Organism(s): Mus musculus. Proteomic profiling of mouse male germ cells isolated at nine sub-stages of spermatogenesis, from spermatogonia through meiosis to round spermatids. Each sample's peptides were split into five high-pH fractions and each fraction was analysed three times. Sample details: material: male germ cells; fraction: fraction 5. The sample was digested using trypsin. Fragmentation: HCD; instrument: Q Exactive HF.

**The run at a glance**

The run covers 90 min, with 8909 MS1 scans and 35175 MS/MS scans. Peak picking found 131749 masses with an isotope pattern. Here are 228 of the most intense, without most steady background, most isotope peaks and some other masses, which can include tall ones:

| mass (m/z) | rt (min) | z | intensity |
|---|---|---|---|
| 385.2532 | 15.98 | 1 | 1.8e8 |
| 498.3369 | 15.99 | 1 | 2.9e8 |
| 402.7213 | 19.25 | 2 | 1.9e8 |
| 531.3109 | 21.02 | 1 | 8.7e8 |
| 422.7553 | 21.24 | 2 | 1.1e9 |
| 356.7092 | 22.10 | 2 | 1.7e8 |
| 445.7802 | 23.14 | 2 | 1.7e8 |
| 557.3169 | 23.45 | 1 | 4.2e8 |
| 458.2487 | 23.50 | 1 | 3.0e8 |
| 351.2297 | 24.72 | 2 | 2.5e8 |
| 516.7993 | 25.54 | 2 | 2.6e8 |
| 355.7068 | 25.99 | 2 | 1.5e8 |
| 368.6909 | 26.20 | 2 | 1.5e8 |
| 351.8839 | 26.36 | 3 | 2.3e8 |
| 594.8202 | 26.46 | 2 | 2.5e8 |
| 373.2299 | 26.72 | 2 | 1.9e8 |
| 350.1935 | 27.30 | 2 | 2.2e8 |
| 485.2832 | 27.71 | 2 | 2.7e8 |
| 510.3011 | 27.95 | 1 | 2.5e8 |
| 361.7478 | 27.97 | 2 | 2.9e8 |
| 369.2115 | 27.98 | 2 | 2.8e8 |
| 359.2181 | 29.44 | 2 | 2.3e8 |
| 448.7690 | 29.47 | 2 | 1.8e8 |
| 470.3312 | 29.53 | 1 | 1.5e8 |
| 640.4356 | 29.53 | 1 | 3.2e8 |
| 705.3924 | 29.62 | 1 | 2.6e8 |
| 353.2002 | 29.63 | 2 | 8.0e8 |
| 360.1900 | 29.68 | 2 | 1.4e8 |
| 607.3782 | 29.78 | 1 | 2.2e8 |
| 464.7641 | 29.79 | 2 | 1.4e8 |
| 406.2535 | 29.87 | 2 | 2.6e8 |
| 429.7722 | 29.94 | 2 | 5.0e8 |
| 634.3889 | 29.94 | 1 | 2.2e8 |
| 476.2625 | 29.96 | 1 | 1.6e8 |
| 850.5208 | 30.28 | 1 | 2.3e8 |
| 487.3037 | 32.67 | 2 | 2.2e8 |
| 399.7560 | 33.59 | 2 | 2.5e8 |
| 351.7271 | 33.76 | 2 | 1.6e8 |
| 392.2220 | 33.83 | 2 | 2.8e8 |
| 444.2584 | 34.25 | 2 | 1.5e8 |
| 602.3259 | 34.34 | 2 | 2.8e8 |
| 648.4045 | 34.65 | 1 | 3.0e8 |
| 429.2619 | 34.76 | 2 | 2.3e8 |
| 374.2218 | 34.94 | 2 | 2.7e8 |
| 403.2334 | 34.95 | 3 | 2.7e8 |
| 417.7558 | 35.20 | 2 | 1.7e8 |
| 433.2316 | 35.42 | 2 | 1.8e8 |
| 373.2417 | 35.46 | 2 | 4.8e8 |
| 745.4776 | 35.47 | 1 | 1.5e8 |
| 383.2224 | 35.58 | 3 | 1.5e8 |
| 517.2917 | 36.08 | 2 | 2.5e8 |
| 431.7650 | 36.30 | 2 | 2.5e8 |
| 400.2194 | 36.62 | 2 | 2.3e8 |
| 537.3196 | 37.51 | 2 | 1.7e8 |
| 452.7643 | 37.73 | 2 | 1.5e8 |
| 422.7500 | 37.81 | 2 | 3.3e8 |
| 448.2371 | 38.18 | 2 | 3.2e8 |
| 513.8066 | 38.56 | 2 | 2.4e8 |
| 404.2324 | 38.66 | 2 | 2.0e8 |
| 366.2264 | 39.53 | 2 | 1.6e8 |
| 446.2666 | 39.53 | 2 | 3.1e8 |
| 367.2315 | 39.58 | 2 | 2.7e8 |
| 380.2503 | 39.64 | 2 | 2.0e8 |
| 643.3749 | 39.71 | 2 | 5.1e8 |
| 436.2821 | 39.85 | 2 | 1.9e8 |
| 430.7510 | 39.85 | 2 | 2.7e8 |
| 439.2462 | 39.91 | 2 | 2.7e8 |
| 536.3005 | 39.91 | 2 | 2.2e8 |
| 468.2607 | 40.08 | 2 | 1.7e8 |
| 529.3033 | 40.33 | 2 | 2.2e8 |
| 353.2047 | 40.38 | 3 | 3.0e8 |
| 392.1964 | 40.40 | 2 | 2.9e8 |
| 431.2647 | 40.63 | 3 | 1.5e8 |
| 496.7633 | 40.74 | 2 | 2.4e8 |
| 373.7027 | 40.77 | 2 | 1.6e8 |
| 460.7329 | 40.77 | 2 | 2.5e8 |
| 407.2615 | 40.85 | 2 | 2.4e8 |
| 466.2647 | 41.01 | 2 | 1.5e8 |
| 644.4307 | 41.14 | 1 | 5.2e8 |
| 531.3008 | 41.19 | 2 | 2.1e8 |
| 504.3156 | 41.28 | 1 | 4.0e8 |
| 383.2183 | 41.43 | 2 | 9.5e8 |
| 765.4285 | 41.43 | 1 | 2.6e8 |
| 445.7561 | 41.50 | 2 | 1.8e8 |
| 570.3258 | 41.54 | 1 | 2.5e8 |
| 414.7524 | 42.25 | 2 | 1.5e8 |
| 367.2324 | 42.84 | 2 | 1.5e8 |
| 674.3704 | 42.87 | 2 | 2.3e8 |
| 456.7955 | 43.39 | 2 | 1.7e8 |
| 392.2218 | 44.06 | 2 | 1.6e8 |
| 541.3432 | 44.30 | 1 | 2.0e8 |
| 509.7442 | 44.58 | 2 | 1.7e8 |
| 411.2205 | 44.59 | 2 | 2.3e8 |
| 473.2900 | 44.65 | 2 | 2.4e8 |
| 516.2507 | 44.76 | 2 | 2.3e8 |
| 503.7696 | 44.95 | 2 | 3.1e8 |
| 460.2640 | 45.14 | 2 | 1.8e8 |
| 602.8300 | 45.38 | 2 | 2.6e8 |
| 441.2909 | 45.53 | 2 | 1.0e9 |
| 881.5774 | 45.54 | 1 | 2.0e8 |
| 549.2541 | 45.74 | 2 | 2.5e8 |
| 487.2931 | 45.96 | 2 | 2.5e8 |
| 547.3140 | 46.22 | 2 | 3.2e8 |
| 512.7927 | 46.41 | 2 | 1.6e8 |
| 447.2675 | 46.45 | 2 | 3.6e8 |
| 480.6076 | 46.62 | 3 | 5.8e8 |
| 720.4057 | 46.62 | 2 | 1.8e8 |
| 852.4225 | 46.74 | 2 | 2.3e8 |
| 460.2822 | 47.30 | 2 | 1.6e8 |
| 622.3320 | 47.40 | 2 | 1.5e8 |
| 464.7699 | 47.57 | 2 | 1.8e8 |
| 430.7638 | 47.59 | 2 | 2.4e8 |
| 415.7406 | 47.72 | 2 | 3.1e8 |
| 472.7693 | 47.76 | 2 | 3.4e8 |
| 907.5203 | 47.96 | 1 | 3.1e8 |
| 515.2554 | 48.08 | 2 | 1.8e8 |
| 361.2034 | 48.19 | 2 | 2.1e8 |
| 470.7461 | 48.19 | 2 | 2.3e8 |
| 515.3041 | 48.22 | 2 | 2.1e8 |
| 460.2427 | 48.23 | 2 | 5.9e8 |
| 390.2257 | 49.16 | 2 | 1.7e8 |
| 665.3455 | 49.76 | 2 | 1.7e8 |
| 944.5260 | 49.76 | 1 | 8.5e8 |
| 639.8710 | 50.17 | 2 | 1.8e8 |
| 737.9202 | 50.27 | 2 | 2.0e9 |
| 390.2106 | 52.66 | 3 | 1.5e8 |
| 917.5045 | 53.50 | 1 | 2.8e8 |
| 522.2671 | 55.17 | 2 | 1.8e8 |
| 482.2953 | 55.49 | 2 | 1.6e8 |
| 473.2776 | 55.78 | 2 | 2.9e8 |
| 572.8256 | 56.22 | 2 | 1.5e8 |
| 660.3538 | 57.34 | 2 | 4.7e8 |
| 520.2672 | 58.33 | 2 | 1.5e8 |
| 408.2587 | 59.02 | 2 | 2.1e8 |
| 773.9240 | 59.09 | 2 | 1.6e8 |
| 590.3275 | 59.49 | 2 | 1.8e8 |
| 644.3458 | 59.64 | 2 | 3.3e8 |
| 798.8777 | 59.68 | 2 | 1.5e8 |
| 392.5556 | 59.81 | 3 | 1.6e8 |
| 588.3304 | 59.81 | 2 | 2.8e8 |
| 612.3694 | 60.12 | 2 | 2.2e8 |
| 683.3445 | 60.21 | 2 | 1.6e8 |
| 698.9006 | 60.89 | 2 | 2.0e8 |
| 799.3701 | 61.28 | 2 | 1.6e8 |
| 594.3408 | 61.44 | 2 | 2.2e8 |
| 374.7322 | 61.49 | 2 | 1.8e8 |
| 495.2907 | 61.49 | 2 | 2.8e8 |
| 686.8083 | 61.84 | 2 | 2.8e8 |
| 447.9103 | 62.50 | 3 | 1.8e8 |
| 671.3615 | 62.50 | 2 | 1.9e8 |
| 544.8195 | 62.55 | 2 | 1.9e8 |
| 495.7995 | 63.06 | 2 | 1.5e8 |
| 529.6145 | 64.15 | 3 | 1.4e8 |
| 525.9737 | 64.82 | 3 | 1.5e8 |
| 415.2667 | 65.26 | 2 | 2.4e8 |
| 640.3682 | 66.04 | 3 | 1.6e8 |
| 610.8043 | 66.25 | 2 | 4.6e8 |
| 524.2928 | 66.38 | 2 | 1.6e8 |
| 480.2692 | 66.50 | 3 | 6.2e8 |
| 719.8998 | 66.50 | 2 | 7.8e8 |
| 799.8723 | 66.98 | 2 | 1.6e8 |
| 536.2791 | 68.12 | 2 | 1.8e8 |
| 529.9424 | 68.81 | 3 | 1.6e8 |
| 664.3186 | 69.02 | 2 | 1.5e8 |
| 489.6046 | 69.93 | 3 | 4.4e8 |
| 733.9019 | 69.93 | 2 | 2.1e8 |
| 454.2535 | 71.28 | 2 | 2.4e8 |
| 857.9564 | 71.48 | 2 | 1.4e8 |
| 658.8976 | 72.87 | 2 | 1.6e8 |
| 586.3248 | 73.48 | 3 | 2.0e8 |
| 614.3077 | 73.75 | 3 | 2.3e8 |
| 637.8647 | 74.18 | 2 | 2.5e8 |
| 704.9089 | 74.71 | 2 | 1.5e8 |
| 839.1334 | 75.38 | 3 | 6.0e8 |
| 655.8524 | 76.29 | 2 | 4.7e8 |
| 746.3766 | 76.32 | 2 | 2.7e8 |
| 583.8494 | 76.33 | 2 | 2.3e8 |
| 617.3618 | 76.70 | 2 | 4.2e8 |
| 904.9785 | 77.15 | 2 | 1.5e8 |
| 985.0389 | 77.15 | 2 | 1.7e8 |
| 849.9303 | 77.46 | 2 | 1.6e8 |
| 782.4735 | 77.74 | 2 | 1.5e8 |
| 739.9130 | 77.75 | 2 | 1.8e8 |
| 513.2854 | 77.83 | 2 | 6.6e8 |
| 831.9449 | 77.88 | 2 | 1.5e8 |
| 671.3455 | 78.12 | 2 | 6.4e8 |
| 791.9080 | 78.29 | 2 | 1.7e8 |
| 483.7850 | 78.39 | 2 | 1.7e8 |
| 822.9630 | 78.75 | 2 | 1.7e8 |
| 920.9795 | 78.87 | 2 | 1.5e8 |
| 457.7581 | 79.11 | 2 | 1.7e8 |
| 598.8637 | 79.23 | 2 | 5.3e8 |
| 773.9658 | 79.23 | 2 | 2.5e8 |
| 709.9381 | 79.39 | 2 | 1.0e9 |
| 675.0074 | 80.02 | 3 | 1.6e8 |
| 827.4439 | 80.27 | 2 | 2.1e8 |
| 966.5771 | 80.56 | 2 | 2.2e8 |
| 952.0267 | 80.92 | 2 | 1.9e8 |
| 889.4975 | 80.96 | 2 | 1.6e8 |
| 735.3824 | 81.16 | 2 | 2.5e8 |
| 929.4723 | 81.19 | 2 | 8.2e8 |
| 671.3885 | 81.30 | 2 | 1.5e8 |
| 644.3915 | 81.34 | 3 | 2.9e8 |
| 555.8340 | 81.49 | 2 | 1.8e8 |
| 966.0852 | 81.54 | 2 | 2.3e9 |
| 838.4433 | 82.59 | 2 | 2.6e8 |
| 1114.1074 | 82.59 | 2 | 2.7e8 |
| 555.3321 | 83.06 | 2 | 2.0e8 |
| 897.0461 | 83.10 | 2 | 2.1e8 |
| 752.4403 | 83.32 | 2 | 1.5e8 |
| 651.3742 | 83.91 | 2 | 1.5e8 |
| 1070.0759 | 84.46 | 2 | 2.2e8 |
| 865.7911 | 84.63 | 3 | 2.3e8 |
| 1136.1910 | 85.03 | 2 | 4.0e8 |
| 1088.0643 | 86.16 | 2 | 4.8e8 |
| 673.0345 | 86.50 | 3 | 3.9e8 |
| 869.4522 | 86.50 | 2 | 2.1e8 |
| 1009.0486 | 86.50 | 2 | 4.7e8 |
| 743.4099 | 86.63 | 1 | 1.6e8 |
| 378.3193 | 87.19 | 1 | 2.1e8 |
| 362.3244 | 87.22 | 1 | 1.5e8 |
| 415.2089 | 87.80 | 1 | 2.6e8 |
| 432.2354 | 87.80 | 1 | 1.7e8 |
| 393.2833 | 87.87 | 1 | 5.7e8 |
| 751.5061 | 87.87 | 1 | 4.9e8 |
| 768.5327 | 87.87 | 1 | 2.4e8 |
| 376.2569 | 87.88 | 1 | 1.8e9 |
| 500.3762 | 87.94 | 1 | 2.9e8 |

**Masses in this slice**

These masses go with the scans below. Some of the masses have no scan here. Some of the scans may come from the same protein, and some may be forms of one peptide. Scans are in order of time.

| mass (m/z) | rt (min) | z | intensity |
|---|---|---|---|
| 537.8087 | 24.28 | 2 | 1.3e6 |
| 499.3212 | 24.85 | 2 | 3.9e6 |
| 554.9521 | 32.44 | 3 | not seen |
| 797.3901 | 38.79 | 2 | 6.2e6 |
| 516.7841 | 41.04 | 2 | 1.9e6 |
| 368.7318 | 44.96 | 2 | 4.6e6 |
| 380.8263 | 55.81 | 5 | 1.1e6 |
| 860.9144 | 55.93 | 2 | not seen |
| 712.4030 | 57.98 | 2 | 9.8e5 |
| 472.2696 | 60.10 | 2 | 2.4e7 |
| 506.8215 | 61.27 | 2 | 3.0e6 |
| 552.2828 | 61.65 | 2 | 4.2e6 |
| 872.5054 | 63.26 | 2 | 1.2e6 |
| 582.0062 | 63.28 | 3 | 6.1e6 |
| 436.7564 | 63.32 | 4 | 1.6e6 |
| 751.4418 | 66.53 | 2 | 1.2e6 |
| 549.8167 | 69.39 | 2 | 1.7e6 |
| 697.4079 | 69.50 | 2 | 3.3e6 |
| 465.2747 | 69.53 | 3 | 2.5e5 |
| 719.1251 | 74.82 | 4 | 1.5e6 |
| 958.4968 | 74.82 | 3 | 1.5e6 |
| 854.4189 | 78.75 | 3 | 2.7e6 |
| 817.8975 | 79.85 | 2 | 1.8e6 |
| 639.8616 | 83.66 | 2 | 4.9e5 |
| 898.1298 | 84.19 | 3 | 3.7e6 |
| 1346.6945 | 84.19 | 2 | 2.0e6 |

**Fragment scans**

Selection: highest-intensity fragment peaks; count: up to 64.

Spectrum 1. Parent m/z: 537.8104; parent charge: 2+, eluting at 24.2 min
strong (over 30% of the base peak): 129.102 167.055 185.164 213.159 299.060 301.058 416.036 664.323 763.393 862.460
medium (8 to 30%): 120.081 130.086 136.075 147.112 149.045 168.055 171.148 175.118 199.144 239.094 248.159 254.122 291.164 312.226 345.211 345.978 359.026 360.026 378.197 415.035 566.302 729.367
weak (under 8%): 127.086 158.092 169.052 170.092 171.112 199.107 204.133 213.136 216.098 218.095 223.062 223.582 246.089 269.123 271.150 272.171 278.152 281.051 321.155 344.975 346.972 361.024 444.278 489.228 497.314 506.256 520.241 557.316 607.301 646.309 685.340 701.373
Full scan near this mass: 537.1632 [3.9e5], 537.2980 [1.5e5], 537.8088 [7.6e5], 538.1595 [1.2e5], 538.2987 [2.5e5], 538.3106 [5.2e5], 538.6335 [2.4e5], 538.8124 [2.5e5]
Interpreted peaks: 129.102 [y1-H2O+] | 130.086 [y1-NH3+] | 147.112 [y1+] | 171.148 [VV-CO internal] | 185.164 [a2+] | 199.144 [VV internal] | 204.133 [y2+] | 213.159 [b2+] | 216.098 [QS internal] | 291.164 [y3+] | 312.226 [b3+] | 378.197 [y4+] | 489.228 [y5-NH3+] | 506.256 [y5+] | 607.301 [y6+] | 646.309 [y7-H2O+] | 664.323 [y7+] | 763.393 [y8+] | 862.460 [y9+]
Leading candidate: IVVVGTQSSGK
P(correct): 0.99
Source protein: Dynamin-1-like protein (Dnm1l, Q8K1M6)

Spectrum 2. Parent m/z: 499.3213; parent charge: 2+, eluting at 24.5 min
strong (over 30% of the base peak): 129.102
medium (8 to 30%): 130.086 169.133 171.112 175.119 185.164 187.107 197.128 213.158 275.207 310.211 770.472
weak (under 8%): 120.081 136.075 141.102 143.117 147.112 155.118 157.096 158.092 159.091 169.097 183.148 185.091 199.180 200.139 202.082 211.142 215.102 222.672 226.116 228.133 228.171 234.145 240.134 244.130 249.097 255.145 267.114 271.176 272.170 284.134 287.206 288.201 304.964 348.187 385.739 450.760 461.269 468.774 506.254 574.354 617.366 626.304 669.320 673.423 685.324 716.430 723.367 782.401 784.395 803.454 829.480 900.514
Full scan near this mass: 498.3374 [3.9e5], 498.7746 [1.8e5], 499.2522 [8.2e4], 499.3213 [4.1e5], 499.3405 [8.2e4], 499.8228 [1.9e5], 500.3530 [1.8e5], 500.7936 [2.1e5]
Interpreted peaks: 129.102 [y1-H2O+] | 130.086 [y1-NH3+] | 147.112 [y1+] | 211.142 [b2-NH3+] | 228.171 [b2+] | 234.145 [y2+] | 348.187 [y3+] | 385.739 [y7++] | 461.269 [y4+] | 574.354 [y5+] | 673.423 [y6+] | 770.472 [y7+]
Leading candidate: VKPVLLNSK
P(correct): 0.99
Source protein: Epidermal growth factor receptor substrate 15 (Eps15, P42567)

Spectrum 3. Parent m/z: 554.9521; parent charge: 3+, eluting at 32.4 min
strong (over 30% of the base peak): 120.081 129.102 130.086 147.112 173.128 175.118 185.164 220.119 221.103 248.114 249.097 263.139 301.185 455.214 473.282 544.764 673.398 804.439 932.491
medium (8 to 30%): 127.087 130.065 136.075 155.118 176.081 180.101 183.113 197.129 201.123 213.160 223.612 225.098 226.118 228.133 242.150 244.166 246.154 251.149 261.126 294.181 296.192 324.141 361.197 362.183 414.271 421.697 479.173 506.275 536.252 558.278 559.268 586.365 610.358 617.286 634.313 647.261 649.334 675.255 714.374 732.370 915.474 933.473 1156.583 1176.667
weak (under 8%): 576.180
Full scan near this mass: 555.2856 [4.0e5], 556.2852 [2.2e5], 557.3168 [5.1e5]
Interpreted peaks: 175.118 [y1+] | 246.154 [y2+] | 248.114 [b2-H2O+] | 249.097 [b2-NH3+] | 361.197 [b3-H2O+] | 362.183 [b3-NH3+] | 421.697 [b7-NH3++] | 473.282 [y4+] | 586.365 [y5+] | 634.313 [y11-NH3++] | 673.398 [y6+] | 804.439 [y7+] | 915.474 [y8-NH3+] | 932.491 [y8+] | 1156.583 [y10+]
Leading candidate: QHLQSHQMSLNLAR
P(correct): 0.99
Source protein: Transcriptional protein SWT1 (Swt1, Q9DBQ9)

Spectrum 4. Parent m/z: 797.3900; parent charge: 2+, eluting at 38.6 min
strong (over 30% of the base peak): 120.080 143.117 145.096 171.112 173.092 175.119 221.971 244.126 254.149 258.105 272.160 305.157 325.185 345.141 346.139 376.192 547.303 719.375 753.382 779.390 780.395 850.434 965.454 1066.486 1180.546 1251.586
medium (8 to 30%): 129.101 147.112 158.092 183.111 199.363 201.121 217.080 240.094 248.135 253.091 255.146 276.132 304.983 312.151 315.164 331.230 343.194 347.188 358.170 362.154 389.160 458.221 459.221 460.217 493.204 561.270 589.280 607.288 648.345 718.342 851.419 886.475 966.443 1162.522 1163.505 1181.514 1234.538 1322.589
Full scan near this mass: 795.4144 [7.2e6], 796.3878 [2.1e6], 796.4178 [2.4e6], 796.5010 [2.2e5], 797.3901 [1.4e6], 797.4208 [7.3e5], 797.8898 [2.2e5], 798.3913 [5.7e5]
Interpreted peaks: 129.101 [y1-H2O+] | 143.117 [a2+] | 147.112 [y1+] | 171.112 [b2+] | 244.126 [TAA internal] | 254.149 [b3-H2O+] | 272.160 [b3+] | 325.185 [b4-H2O+] | 331.230 [y3+] | 343.194 [b4+] | 358.170 [TAAN internal] | 547.303 [y5+] | 648.345 [y6+] | 719.375 [y7+] | 850.434 [y8+] | 965.454 [y9+] | 1066.486 [y10+] | 1162.522 [y11-H2O+] | 1163.505 [y11-NH3+] | 1180.546 [y11+] | 1234.538 [y12-NH3+] | 1251.586 [y12+]
Leading candidate: AVTAANTDMATSEALK
P(correct): 0.98
Source protein: Dynamin-1-like protein (Dnm1l, Q8K1M6)

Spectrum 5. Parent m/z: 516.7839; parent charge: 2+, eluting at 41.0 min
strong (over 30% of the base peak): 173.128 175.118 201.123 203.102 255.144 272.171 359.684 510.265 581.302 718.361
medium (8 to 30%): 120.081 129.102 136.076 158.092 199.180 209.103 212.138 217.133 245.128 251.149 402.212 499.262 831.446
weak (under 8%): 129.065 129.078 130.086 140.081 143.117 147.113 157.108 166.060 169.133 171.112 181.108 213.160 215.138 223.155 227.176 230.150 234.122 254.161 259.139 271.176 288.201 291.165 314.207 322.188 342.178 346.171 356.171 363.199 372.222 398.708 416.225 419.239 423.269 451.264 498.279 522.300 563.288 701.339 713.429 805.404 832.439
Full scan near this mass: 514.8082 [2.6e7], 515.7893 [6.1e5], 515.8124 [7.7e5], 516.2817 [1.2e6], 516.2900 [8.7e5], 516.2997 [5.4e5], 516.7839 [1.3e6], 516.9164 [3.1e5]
Interpreted peaks: 120.081 [Imm-F] | 157.108 [y1-H2O+] | 158.092 [y1-NH3+] | 173.128 [a2+] | 175.118 [y1+] | 181.108 [HA-CO internal] | 199.180 [LL-CO internal] | 201.123 [b2+] | 209.103 [HA internal] | 217.133 [b4-H2O++] | 223.155 [LH-CO internal] | 227.176 [LL internal] | 251.149 [LH internal] | 259.139 [y2-NH3+] | 314.207 [b3+] | 322.188 [LHA internal] | 346.171 [y3-NH3+] | 356.171 [HAF internal] | 359.684 [y6++] | 363.199 [y3+] | 416.225 [y7++] | 423.269 [a4+] | 451.264 [b4+] | 510.265 [y4+] | 522.300 [b5+] | 563.288 [y5-H2O+] | 581.302 [y5+] | 701.339 [y6-NH3+] | 718.361 [y6+] | 831.446 [y7+]
Leading candidate: SLLHAFSTR picked at isotope +1
P(correct): 0.99
Source protein: Transcriptional protein SWT1 (Swt1, Q9DBQ9)

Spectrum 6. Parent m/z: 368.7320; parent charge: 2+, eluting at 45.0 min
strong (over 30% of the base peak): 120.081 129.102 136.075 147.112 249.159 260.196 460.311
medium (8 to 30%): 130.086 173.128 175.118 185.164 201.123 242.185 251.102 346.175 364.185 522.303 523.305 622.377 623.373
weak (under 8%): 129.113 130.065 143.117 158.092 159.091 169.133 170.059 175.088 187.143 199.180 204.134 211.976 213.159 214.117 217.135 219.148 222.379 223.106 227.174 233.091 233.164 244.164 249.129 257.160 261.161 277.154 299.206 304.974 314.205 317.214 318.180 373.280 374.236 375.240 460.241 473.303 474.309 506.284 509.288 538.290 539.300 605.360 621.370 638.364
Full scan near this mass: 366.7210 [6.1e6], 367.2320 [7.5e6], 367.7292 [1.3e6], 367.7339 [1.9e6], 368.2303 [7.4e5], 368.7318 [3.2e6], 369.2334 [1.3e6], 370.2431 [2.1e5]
Interpreted peaks: nothing assigned
Leading candidate: unknown

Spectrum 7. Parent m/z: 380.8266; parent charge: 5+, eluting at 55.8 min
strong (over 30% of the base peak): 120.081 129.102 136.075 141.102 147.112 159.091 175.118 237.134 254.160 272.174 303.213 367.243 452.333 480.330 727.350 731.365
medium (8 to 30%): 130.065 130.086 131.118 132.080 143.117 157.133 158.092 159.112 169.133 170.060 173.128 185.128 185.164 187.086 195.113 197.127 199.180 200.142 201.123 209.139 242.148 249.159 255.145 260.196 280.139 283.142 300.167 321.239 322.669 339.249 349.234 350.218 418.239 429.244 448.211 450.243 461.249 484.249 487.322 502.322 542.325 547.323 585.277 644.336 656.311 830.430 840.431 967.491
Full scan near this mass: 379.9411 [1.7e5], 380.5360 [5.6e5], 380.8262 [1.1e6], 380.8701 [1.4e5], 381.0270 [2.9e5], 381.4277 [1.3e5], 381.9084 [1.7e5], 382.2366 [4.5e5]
Interpreted peaks: 158.092 [y1-NH3+] | 175.118 [y1+] | 237.134 [b2-NH3+] | 254.160 [b2+] | 303.213 [y2+] | 322.669 [y5++] | 339.249 [a3+] | 349.234 [b3-H2O+] | 350.218 [b3-NH3+] | 367.243 [b3+] | 418.239 [y3+] | 452.333 [a4+] | 480.330 [b4+] | 484.249 [y8++] | 644.336 [y5+] | 731.365 [y6+] | 830.430 [y7+] | 967.491 [y8+]
Leading candidate: RPLILQLVHVSPEDKR
P(correct): 0.99
Source protein: Dynamin-1-like protein (Dnm1l, Q8K1M6)
Probably co-isolated: IWLAAHWDK/3 at m/z 380.54, with 147.112 [y1+] | 300.167 [b2+] | 585.277 [y4+] | 656.311 [y5+] | 727.350 [y6+] | 840.431 [y7+]

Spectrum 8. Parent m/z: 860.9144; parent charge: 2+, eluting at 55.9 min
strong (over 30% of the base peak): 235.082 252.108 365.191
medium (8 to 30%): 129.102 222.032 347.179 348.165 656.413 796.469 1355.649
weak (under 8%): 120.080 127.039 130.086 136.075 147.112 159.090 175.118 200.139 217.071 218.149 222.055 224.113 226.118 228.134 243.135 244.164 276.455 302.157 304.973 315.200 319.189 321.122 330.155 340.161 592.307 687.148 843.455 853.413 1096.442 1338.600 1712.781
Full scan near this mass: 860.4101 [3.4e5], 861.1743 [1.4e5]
Interpreted peaks: 120.080 [Imm-F] | 129.102 [y1-H2O+] | 130.086 [y1-NH3+] | 136.075 [Imm-Y] | 147.112 [y1+] | 224.113 [a2+] | 226.118 [PQ internal] | 235.082 [b2-NH3+] | 252.108 [b2+] | 340.161 [PQN internal] | 347.179 [b3-H2O+] | 348.165 [b3-NH3+] | 365.191 [b3+] | 592.307 [y5+] | 853.413 [y7+] | 1338.600 [y11-NH3+] | 1355.649 [y11+]
Leading candidate: NHLPQNYNFSNMIK picked at isotope +1
P(correct): 0.90
Source protein: Transcriptional protein SWT1 (Swt1, Q9DBQ9)

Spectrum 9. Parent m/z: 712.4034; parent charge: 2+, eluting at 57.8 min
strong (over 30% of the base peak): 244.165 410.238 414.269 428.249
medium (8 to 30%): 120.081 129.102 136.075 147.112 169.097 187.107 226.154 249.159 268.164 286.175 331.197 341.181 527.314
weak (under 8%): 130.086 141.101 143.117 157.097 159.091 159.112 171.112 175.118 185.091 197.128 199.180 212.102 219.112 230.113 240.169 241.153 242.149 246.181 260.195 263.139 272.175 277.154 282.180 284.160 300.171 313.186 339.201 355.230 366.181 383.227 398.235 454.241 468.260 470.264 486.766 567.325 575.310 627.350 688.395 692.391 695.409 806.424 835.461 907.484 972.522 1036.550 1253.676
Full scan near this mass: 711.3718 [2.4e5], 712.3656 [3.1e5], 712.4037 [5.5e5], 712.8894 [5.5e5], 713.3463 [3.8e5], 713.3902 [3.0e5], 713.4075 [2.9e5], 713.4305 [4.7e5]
Interpreted peaks: 120.081 [Imm-F] | 129.102 [y1-H2O+] | 130.086 [y1-NH3+] | 143.117 [a2+] | 147.112 [y1+] | 171.112 [b2+] | 240.169 [a3+] | 260.195 [y2+] | 268.164 [b3+] | 339.201 [b4+] | 486.766 [y8++] | 575.310 [y5+] | 627.350 [y11++] | 688.395 [y6+] | 835.461 [y7+] | 972.522 [y8+]
Leading candidate: AVPAIHFINNSLK
P(correct): 0.99
Source protein: Transcriptional protein SWT1 (Swt1, Q9DBQ9)

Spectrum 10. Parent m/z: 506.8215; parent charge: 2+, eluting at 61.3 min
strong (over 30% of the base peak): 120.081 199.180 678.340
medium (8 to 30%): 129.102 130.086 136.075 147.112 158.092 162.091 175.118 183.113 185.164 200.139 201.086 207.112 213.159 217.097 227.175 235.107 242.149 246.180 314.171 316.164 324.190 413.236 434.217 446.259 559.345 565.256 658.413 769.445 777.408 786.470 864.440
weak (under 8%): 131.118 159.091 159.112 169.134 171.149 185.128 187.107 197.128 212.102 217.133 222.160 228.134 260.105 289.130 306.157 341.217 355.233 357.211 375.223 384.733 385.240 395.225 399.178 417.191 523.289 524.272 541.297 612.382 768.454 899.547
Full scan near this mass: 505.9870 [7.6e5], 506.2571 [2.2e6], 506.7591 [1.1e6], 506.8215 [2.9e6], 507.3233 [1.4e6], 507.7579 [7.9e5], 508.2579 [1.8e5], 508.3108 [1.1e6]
Interpreted peaks: 129.102 [y1-H2O+] | 130.086 [y1-NH3+] | 147.112 [y1+] | 199.180 [a2+] | 227.175 [b2+] | 246.180 [y2+] | 314.171 [LAE internal] | 341.217 [LQV internal] | 355.233 [b3+] | 357.211 [y3-H2O+] | 375.223 [y3+] | 384.733 [y7-H2O++] | 413.236 [VLAE internal] | 446.259 [y4+] | 559.345 [y5+] | 658.413 [y6+] | 768.454 [y7-H2O+] | 769.445 [y7-NH3+] | 786.470 [y7+] | 899.547 [y8+]
Leading candidate: LLQVLAEVK
P(correct): 0.99
Source protein: Transcriptional protein SWT1 (Swt1, Q9DBQ9)
Probably co-isolated: FSVLMQMR/2 at m/z 506.26, with 175.118 [y1+] | 235.107 [b2+] | 306.157 [y2+] | 434.217 [y3+] | 565.256 [y4+] | 678.340 [y5+] | 777.408 [y6+] | 864.440 [y7+]

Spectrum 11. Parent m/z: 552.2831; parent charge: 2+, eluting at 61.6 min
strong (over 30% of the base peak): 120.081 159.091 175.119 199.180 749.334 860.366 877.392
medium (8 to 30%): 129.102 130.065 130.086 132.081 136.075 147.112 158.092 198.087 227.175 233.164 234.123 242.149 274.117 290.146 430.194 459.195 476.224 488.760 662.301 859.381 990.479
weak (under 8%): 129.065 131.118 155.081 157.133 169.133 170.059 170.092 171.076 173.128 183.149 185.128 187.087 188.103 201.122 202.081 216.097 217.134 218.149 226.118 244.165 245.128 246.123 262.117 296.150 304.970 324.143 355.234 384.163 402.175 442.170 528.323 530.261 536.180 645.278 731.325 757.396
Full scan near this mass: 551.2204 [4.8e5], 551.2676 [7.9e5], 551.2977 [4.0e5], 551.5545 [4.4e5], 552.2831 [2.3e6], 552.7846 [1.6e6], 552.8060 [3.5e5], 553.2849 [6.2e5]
Interpreted peaks: 158.092 [y1-NH3+] | 159.091 [Imm-W] | 175.119 [y1+] | 188.103 [QS-CO internal] | 198.087 [QS-H2O internal] | 199.180 [a2+] | 216.097 [QS internal] | 227.175 [b2+] | 242.149 [IQ internal] | 246.123 [SW-CO internal] | 274.117 [SW internal] | 290.146 [y2+] | 355.234 [b3+] | 384.163 [QSW-H2O internal] | 402.175 [QSW internal] | 430.194 [y6-H2O++] | 459.195 [y3-NH3+] | 476.224 [y3+] | 645.278 [y4-NH3+] | 662.301 [y4+] | 731.325 [y5-H2O+] | 749.334 [y5+] | 859.381 [y6-H2O+] | 860.366 [y6-NH3+] | 877.392 [y6+] | 990.479 [y7+]
Leading candidate: IIQSWWDR
P(correct): 0.99
Source protein: Bcl2-associated agonist of cell death (Bad, Q61337)

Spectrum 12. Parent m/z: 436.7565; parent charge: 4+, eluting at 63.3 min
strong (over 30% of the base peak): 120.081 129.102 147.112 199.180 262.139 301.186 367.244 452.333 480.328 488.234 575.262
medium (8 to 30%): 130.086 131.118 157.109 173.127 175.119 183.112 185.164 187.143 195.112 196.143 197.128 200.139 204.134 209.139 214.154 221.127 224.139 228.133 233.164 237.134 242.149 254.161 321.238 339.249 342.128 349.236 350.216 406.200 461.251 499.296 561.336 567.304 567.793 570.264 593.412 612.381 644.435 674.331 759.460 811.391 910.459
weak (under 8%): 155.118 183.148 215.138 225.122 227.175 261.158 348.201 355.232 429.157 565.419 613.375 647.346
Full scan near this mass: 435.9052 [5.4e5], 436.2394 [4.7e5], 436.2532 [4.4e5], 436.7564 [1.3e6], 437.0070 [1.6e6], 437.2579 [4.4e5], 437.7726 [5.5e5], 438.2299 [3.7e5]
Against scan 7, the neutral mass is about 156.10 Da lighter. Shared peaks include that scan's b2+, b3+ and b4+. Moved by the same mass: scan 7's y2+ to 147.112 (y1+ here), y3+ to 262.139 (y2+ here), y5+ to 488.234 (y4+ here), y6+ to 575.262 (y5+ here), y7+ to 674.331 (y6+ here).
Interpreted peaks: 129.102 [y1-H2O+] | 130.086 [y1-NH3+] | 147.112 [y1+] | 175.119 [b3-H2O++] | 199.180 [LI-CO internal] | 214.154 [LQ-CO internal] | 227.175 [LI internal] | 237.134 [b2-NH3+] | 242.149 [LQ internal] | 254.161 [b2+] | 262.139 [y2+] | 339.249 [a3+] | 342.128 [PED internal] | 349.236 [b3-H2O+] | 350.216 [b3-NH3+] | 355.232 [ILQ internal] | 367.244 [b3+] | 406.200 [y7++] | 429.157 [SPED internal] | 452.333 [a4+] | 480.328 [b4+] | 488.234 [y4+] | 565.419 [a5+] | 567.304 [y10-H2O++] | 567.793 [y10-NH3++] | 575.262 [y5+] | 593.412 [b5+] | 674.331 [y6+] | 811.391 [y7+] | 910.459 [y8+]
Leading candidate: RPLILQLVHVSPEDK
P(correct): 0.99
Source protein: Dynamin-1-like protein (Dnm1l, Q8K1M6)

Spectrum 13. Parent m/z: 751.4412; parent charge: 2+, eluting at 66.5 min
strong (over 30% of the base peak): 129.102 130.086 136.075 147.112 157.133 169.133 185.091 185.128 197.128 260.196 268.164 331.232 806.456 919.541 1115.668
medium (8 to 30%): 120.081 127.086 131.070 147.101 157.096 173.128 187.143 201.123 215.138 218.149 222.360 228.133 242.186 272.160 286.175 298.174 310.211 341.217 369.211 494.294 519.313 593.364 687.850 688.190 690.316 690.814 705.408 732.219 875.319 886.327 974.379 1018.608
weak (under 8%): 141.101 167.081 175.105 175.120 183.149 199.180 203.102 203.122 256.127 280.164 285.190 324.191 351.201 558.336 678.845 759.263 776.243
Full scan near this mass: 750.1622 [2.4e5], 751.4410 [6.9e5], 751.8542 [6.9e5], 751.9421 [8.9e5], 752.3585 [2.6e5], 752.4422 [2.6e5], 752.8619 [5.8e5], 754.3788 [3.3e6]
Interpreted peaks: 129.102 [y1-H2O+] | 130.086 [y1-NH3+] | 147.112 [y1+] | 157.133 [a2+] | 169.133 [PV-CO internal] | 185.091 [TT-H2O internal] | 185.128 [b2+] | 187.143 [IT-CO internal] | 197.128 [PV internal] | 201.123 [y2-NH3+] | 203.102 [TT internal] | 215.138 [IT internal] | 218.149 [y2+] | 268.164 [b3-H2O+] | 272.160 [SLA internal] | 280.164 [TPV-H2O internal] | 286.175 [b3+] | 298.174 [TPV internal] | 310.211 [PVI internal] | 331.232 [y3+] | 369.211 [b4-H2O+] | 519.313 [y5+] | 558.336 [y11++] | 705.408 [y7+] | 806.456 [y8+] | 919.541 [y9+] | 1018.608 [y10+] | 1115.668 [y11+]
Leading candidate: IATTPVITSVTSLAK
P(correct): 0.99
Source protein: Zinc finger, MYM-type 6 (Zmym6, Q8BS54)

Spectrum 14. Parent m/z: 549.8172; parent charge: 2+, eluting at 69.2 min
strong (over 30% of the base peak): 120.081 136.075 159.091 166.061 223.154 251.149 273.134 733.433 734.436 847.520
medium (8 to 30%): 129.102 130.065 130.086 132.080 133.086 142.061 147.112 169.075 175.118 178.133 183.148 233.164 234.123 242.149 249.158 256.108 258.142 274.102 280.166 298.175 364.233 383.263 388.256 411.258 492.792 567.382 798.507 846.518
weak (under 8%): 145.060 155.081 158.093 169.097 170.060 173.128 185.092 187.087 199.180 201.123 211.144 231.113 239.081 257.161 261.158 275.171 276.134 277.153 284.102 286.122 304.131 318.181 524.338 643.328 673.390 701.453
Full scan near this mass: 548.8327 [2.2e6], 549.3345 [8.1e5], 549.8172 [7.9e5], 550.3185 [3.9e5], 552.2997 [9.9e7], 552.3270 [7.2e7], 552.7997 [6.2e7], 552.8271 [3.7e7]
Interpreted peaks: 129.102 [y1-H2O+] | 130.086 [y1-NH3+] | 147.112 [y1+] | 159.091 [Imm-W] | 257.161 [y2-H2O+] | 258.142 [y2-NH3+] | 273.134 [a2+] | 275.171 [y2+] | 284.102 [b2-NH3+] | 388.256 [y3+] | 492.792 [y8++] | 701.453 [y6+] | 798.507 [y7+]
Leading candidate: NWPSLLIQK
P(correct): 0.99
Source protein: Transcriptional protein SWT1 (Swt1, Q9DBQ9)

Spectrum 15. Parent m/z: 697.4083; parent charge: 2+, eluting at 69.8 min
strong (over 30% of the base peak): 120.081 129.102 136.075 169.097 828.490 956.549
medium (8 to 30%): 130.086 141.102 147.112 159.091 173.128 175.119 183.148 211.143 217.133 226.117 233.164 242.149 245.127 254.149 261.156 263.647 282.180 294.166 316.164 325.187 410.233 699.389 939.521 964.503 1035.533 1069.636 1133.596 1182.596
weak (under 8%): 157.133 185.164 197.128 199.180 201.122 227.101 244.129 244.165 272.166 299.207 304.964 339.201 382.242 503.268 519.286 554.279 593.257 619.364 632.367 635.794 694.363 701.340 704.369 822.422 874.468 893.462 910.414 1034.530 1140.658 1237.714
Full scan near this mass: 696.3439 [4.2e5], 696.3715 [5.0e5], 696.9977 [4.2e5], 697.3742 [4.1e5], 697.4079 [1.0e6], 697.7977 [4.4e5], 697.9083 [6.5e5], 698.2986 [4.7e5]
Interpreted peaks: 129.102 [a2+] | 175.119 [y1+] | 245.127 [y2-NH3+] | 254.149 [b3+] | 282.180 [PAI internal] | 325.187 [b4+] | 339.201 [IQP internal] | 519.286 [y5+] | 619.364 [y12++] | 632.367 [y6+] | 828.490 [y8+] | 939.521 [y9-NH3+] | 956.549 [y9+] | 1069.636 [y10+] | 1140.658 [y11+] | 1237.714 [y12+]
Leading candidate: GVPAIQPVLSGLSR
P(correct): 0.99
Source protein: Chymotrypsinogen A (P00766, Bos taurus), a common contaminant

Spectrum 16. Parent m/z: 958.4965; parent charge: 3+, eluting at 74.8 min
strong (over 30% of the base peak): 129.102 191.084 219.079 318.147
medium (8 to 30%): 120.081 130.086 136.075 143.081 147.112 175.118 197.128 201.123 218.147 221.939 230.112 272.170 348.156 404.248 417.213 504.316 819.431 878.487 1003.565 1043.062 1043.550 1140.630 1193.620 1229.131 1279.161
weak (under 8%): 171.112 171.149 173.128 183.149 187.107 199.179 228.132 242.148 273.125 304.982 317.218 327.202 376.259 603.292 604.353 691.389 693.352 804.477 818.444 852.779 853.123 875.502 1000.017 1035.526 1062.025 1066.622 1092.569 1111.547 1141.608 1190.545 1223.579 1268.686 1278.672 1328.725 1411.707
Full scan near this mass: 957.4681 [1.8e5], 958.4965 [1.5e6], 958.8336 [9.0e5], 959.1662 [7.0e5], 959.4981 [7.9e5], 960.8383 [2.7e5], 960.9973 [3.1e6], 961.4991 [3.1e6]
Interpreted peaks: 129.102 [y1-H2O+] | 130.086 [y1-NH3+] | 147.112 [y1+] | 171.112 [VA internal] | 187.107 [SV internal] | 191.084 [a2+] | 201.123 [y2-NH3+] | 218.147 [y2+] | 219.079 [b2+] | 230.112 [TQ internal] | 242.148 [LQ internal] | 317.218 [y3+] | 318.147 [b3+] | 404.248 [y4+] | 417.213 [b4+] | 604.353 [y6+] | 691.389 [y7+] | 804.477 [y8+] | 852.779 [y24+++] | 875.502 [y9+] | 1003.565 [y10+] | 1043.062 [y19++] | 1140.630 [y11+] | 1193.620 [y22++] | 1229.131 [y23++] | 1268.686 [y12+] | 1278.672 [y24++]
Leading candidate: SMVVADSVSHITQHLQHQALSSISVAK
P(correct): 0.99
Source protein: WASH complex subunit 4 (Washc4, Q3UMB9)

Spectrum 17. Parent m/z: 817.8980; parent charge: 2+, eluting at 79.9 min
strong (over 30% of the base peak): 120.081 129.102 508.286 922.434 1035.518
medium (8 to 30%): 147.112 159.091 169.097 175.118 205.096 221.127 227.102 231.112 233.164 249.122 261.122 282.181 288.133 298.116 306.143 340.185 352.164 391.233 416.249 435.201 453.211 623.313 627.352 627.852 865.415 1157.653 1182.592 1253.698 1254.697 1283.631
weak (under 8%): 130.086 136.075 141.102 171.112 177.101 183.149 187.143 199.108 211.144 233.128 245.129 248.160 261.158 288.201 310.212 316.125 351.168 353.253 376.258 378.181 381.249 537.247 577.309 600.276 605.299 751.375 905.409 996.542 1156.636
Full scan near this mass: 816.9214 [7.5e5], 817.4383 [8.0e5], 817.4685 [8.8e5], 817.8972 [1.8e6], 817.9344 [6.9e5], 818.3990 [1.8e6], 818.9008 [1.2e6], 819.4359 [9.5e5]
Interpreted peaks: 120.081 [Imm-F] | 136.075 [Imm-Y] | 171.112 [LG internal] | 175.118 [y1+] | 177.101 [a2+] | 205.096 [b2+] | 221.127 [FT-CO internal] | 231.112 [FT-H2O internal] | 233.164 [FL-CO internal] | 249.122 [FT internal] | 261.158 [FL internal] | 288.133 [GFT-H2O internal] | 288.201 [y2+] | 306.143 [GFT internal] | 352.164 [b3+] | 435.201 [b4-H2O+] | 453.211 [b4+] | 508.286 [y4+] | 600.276 [b5+] | 623.313 [y5+] | 751.375 [y6+] | 865.415 [y7+] | 905.409 [y8-NH3+] | 922.434 [y8+] | 1035.518 [y9+] | 1182.592 [y10+] | 1283.631 [y11+]
Leading candidate: FGFTFLGNQN[Deamidated]GYIR
P(correct): 0.99
Source protein: Phospholipid-transporting ATPase 11C (Atp11c, Q9QZW0)

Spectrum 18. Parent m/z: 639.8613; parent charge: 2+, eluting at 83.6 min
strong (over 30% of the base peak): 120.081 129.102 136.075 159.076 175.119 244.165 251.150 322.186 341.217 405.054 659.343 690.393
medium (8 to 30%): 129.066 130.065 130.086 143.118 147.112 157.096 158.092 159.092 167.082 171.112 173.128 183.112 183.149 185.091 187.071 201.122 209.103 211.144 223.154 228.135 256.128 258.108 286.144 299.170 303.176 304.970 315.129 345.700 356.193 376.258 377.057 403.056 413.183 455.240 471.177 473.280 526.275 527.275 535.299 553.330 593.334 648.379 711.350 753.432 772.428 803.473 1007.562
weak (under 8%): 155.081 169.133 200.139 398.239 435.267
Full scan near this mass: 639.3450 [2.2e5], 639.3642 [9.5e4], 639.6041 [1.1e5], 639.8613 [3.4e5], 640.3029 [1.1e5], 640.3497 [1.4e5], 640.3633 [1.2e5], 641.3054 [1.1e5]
Interpreted peaks: 159.076 [b2+] | 159.092 [Imm-W] | 244.165 [a3+] | 455.240 [y3+] | 526.275 [y4+] | 527.275 [b6+] | 1007.562 [y9+]
Leading candidate: TGLPSALLAHIW
P(correct): 0.65
Source protein: Epidermal growth factor receptor substrate 15 (Eps15, P42567), if the peptide is right

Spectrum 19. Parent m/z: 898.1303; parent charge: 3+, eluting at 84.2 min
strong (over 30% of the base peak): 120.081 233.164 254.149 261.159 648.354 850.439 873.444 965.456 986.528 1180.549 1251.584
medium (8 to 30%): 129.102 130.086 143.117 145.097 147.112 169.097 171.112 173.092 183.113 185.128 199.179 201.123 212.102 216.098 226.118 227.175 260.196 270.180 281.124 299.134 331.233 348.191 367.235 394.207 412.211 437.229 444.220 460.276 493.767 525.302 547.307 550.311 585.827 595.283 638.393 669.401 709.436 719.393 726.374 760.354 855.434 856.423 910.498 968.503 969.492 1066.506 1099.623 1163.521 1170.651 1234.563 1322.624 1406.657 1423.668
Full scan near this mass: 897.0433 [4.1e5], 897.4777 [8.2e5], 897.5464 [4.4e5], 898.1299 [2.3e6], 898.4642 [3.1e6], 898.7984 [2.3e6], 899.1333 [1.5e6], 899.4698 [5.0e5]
Against scan 4, this peptide measures about 1098.60 Da heavier. Shared peaks include scan 4's y3+, y5+, y6+, y8+, y9+, y10+, y11+ and y12+.
Interpreted peaks: 120.081 [Imm-F] | 129.102 [y1-H2O+] | 130.086 [y1-NH3+] | 143.117 [AV-CO internal] | 145.097 [TA-CO internal] | 147.112 [y1+] | 171.112 [AV internal] | 173.092 [TA internal] | 183.113 [IS-H2O internal] | 185.128 [LA internal] | 199.179 [II-CO internal] | 201.123 [IS internal] | 212.102 [NP internal] | 216.098 [NT internal] | 227.175 [II internal] | 233.164 [a2+] | 260.196 [y2+] | 261.159 [b2+] | 281.124 [SNP-H2O internal] | 299.134 [SNP internal] | 331.233 [y3+] | 348.191 [b3+] | 444.220 [b4-H2O+] | 460.276 [y4+] | 525.302 [PNSII internal] | 547.307 [y5+] | 648.354 [y6+] | 719.393 [y7+] | 760.354 [b7+] | 850.439 [y8+] | 855.434 [b8-H2O+] | 856.423 [b8-NH3+] | 873.444 [b8+] | 965.456 [y9+] | 969.492 [b9-NH3+] | 986.528 [b9+] | 1066.506 [y10+] | 1163.521 [y11-NH3+] | 1170.651 [b11+] | 1180.549 [y11+] | 1234.563 [y12-NH3+] | 1251.584 [y12+] | 1322.624 [y13+] | 1423.668 [y14+]
Leading candidate: FISNPNSIILAVTAANTDMATSEALK
P(correct): 0.99
Source protein: Dynamin-1-like protein (Dnm1l, Q8K1M6)

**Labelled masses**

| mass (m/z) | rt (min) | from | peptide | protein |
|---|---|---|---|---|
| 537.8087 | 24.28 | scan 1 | IVVVGTQSSGK | Dnm1l |
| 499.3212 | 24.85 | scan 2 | VKPVLLNSK | Eps15 |
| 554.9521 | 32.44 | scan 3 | QHLQSHQMSLNLAR | Swt1 |
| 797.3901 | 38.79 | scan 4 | AVTAANTDMATSEALK | Dnm1l |
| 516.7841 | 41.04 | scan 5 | SLLHAFSTR picked at isotope +1 | Swt1 |
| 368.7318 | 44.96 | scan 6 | unknown | - |
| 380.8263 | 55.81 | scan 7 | RPLILQLVHVSPEDKR | Dnm1l |
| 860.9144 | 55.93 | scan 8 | NHLPQNYNFSNMIK picked at isotope +1 | Swt1 |
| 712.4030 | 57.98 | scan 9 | AVPAIHFINNSLK | Swt1 |
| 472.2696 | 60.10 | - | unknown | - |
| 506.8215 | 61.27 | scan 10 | LLQVLAEVK | Swt1 |
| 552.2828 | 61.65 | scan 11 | IIQSWWDR | Bad |
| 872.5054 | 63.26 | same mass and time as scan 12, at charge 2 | RPLILQLVHVSPEDK | Dnm1l |
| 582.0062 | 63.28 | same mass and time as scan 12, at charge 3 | RPLILQLVHVSPEDK | Dnm1l |
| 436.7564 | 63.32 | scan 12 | RPLILQLVHVSPEDK | Dnm1l |
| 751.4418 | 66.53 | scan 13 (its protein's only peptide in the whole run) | IATTPVITSVTSLAK | Zmym6 (rests on one peptide) |
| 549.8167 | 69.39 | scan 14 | NWPSLLIQK | Swt1 |
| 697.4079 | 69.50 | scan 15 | GVPAIQPVLSGLSR | Chymotrypsinogen A (P00766) of Bos taurus, a contaminant |
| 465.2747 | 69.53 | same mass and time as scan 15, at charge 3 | GVPAIQPVLSGLSR | Chymotrypsinogen A (P00766) of Bos taurus, a contaminant |
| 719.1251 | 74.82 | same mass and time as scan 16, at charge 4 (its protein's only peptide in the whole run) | SMVVADSVSHITQHLQHQALSSISVAK | Washc4 (rests on one peptide) |
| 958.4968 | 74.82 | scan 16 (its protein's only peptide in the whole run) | SMVVADSVSHITQHLQHQALSSISVAK | Washc4 (rests on one peptide) |
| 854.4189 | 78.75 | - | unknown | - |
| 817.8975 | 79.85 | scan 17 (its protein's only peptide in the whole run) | FGFTFLGNQN[Deamidated]GYIR | Atp11c (rests on one peptide) |
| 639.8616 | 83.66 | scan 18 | TGLPSALLAHIW (uncertain) | Eps15, if the peptide is right |
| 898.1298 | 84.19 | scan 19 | FISNPNSIILAVTAANTDMATSEALK | Dnm1l |
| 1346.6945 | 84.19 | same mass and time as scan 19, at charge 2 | FISNPNSIILAVTAANTDMATSEALK | Dnm1l |

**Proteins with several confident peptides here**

- Scans 1, 4, 7, 12 and 19: 5 peptides of Dynamin-1-like protein (Dnm1l, Q8K1M6). These scans cover residues 28-38, 61-76 and 173-198 of its 736 residues.
- Scans 3, 5, 8, 9, 10 and 14: 6 peptides of Transcriptional protein SWT1 (Swt1, Q9DBQ9). These scans cover residues 178-186, 210-223, 269-282, 453-465, 683-691 and 708-716 of its 907 residues.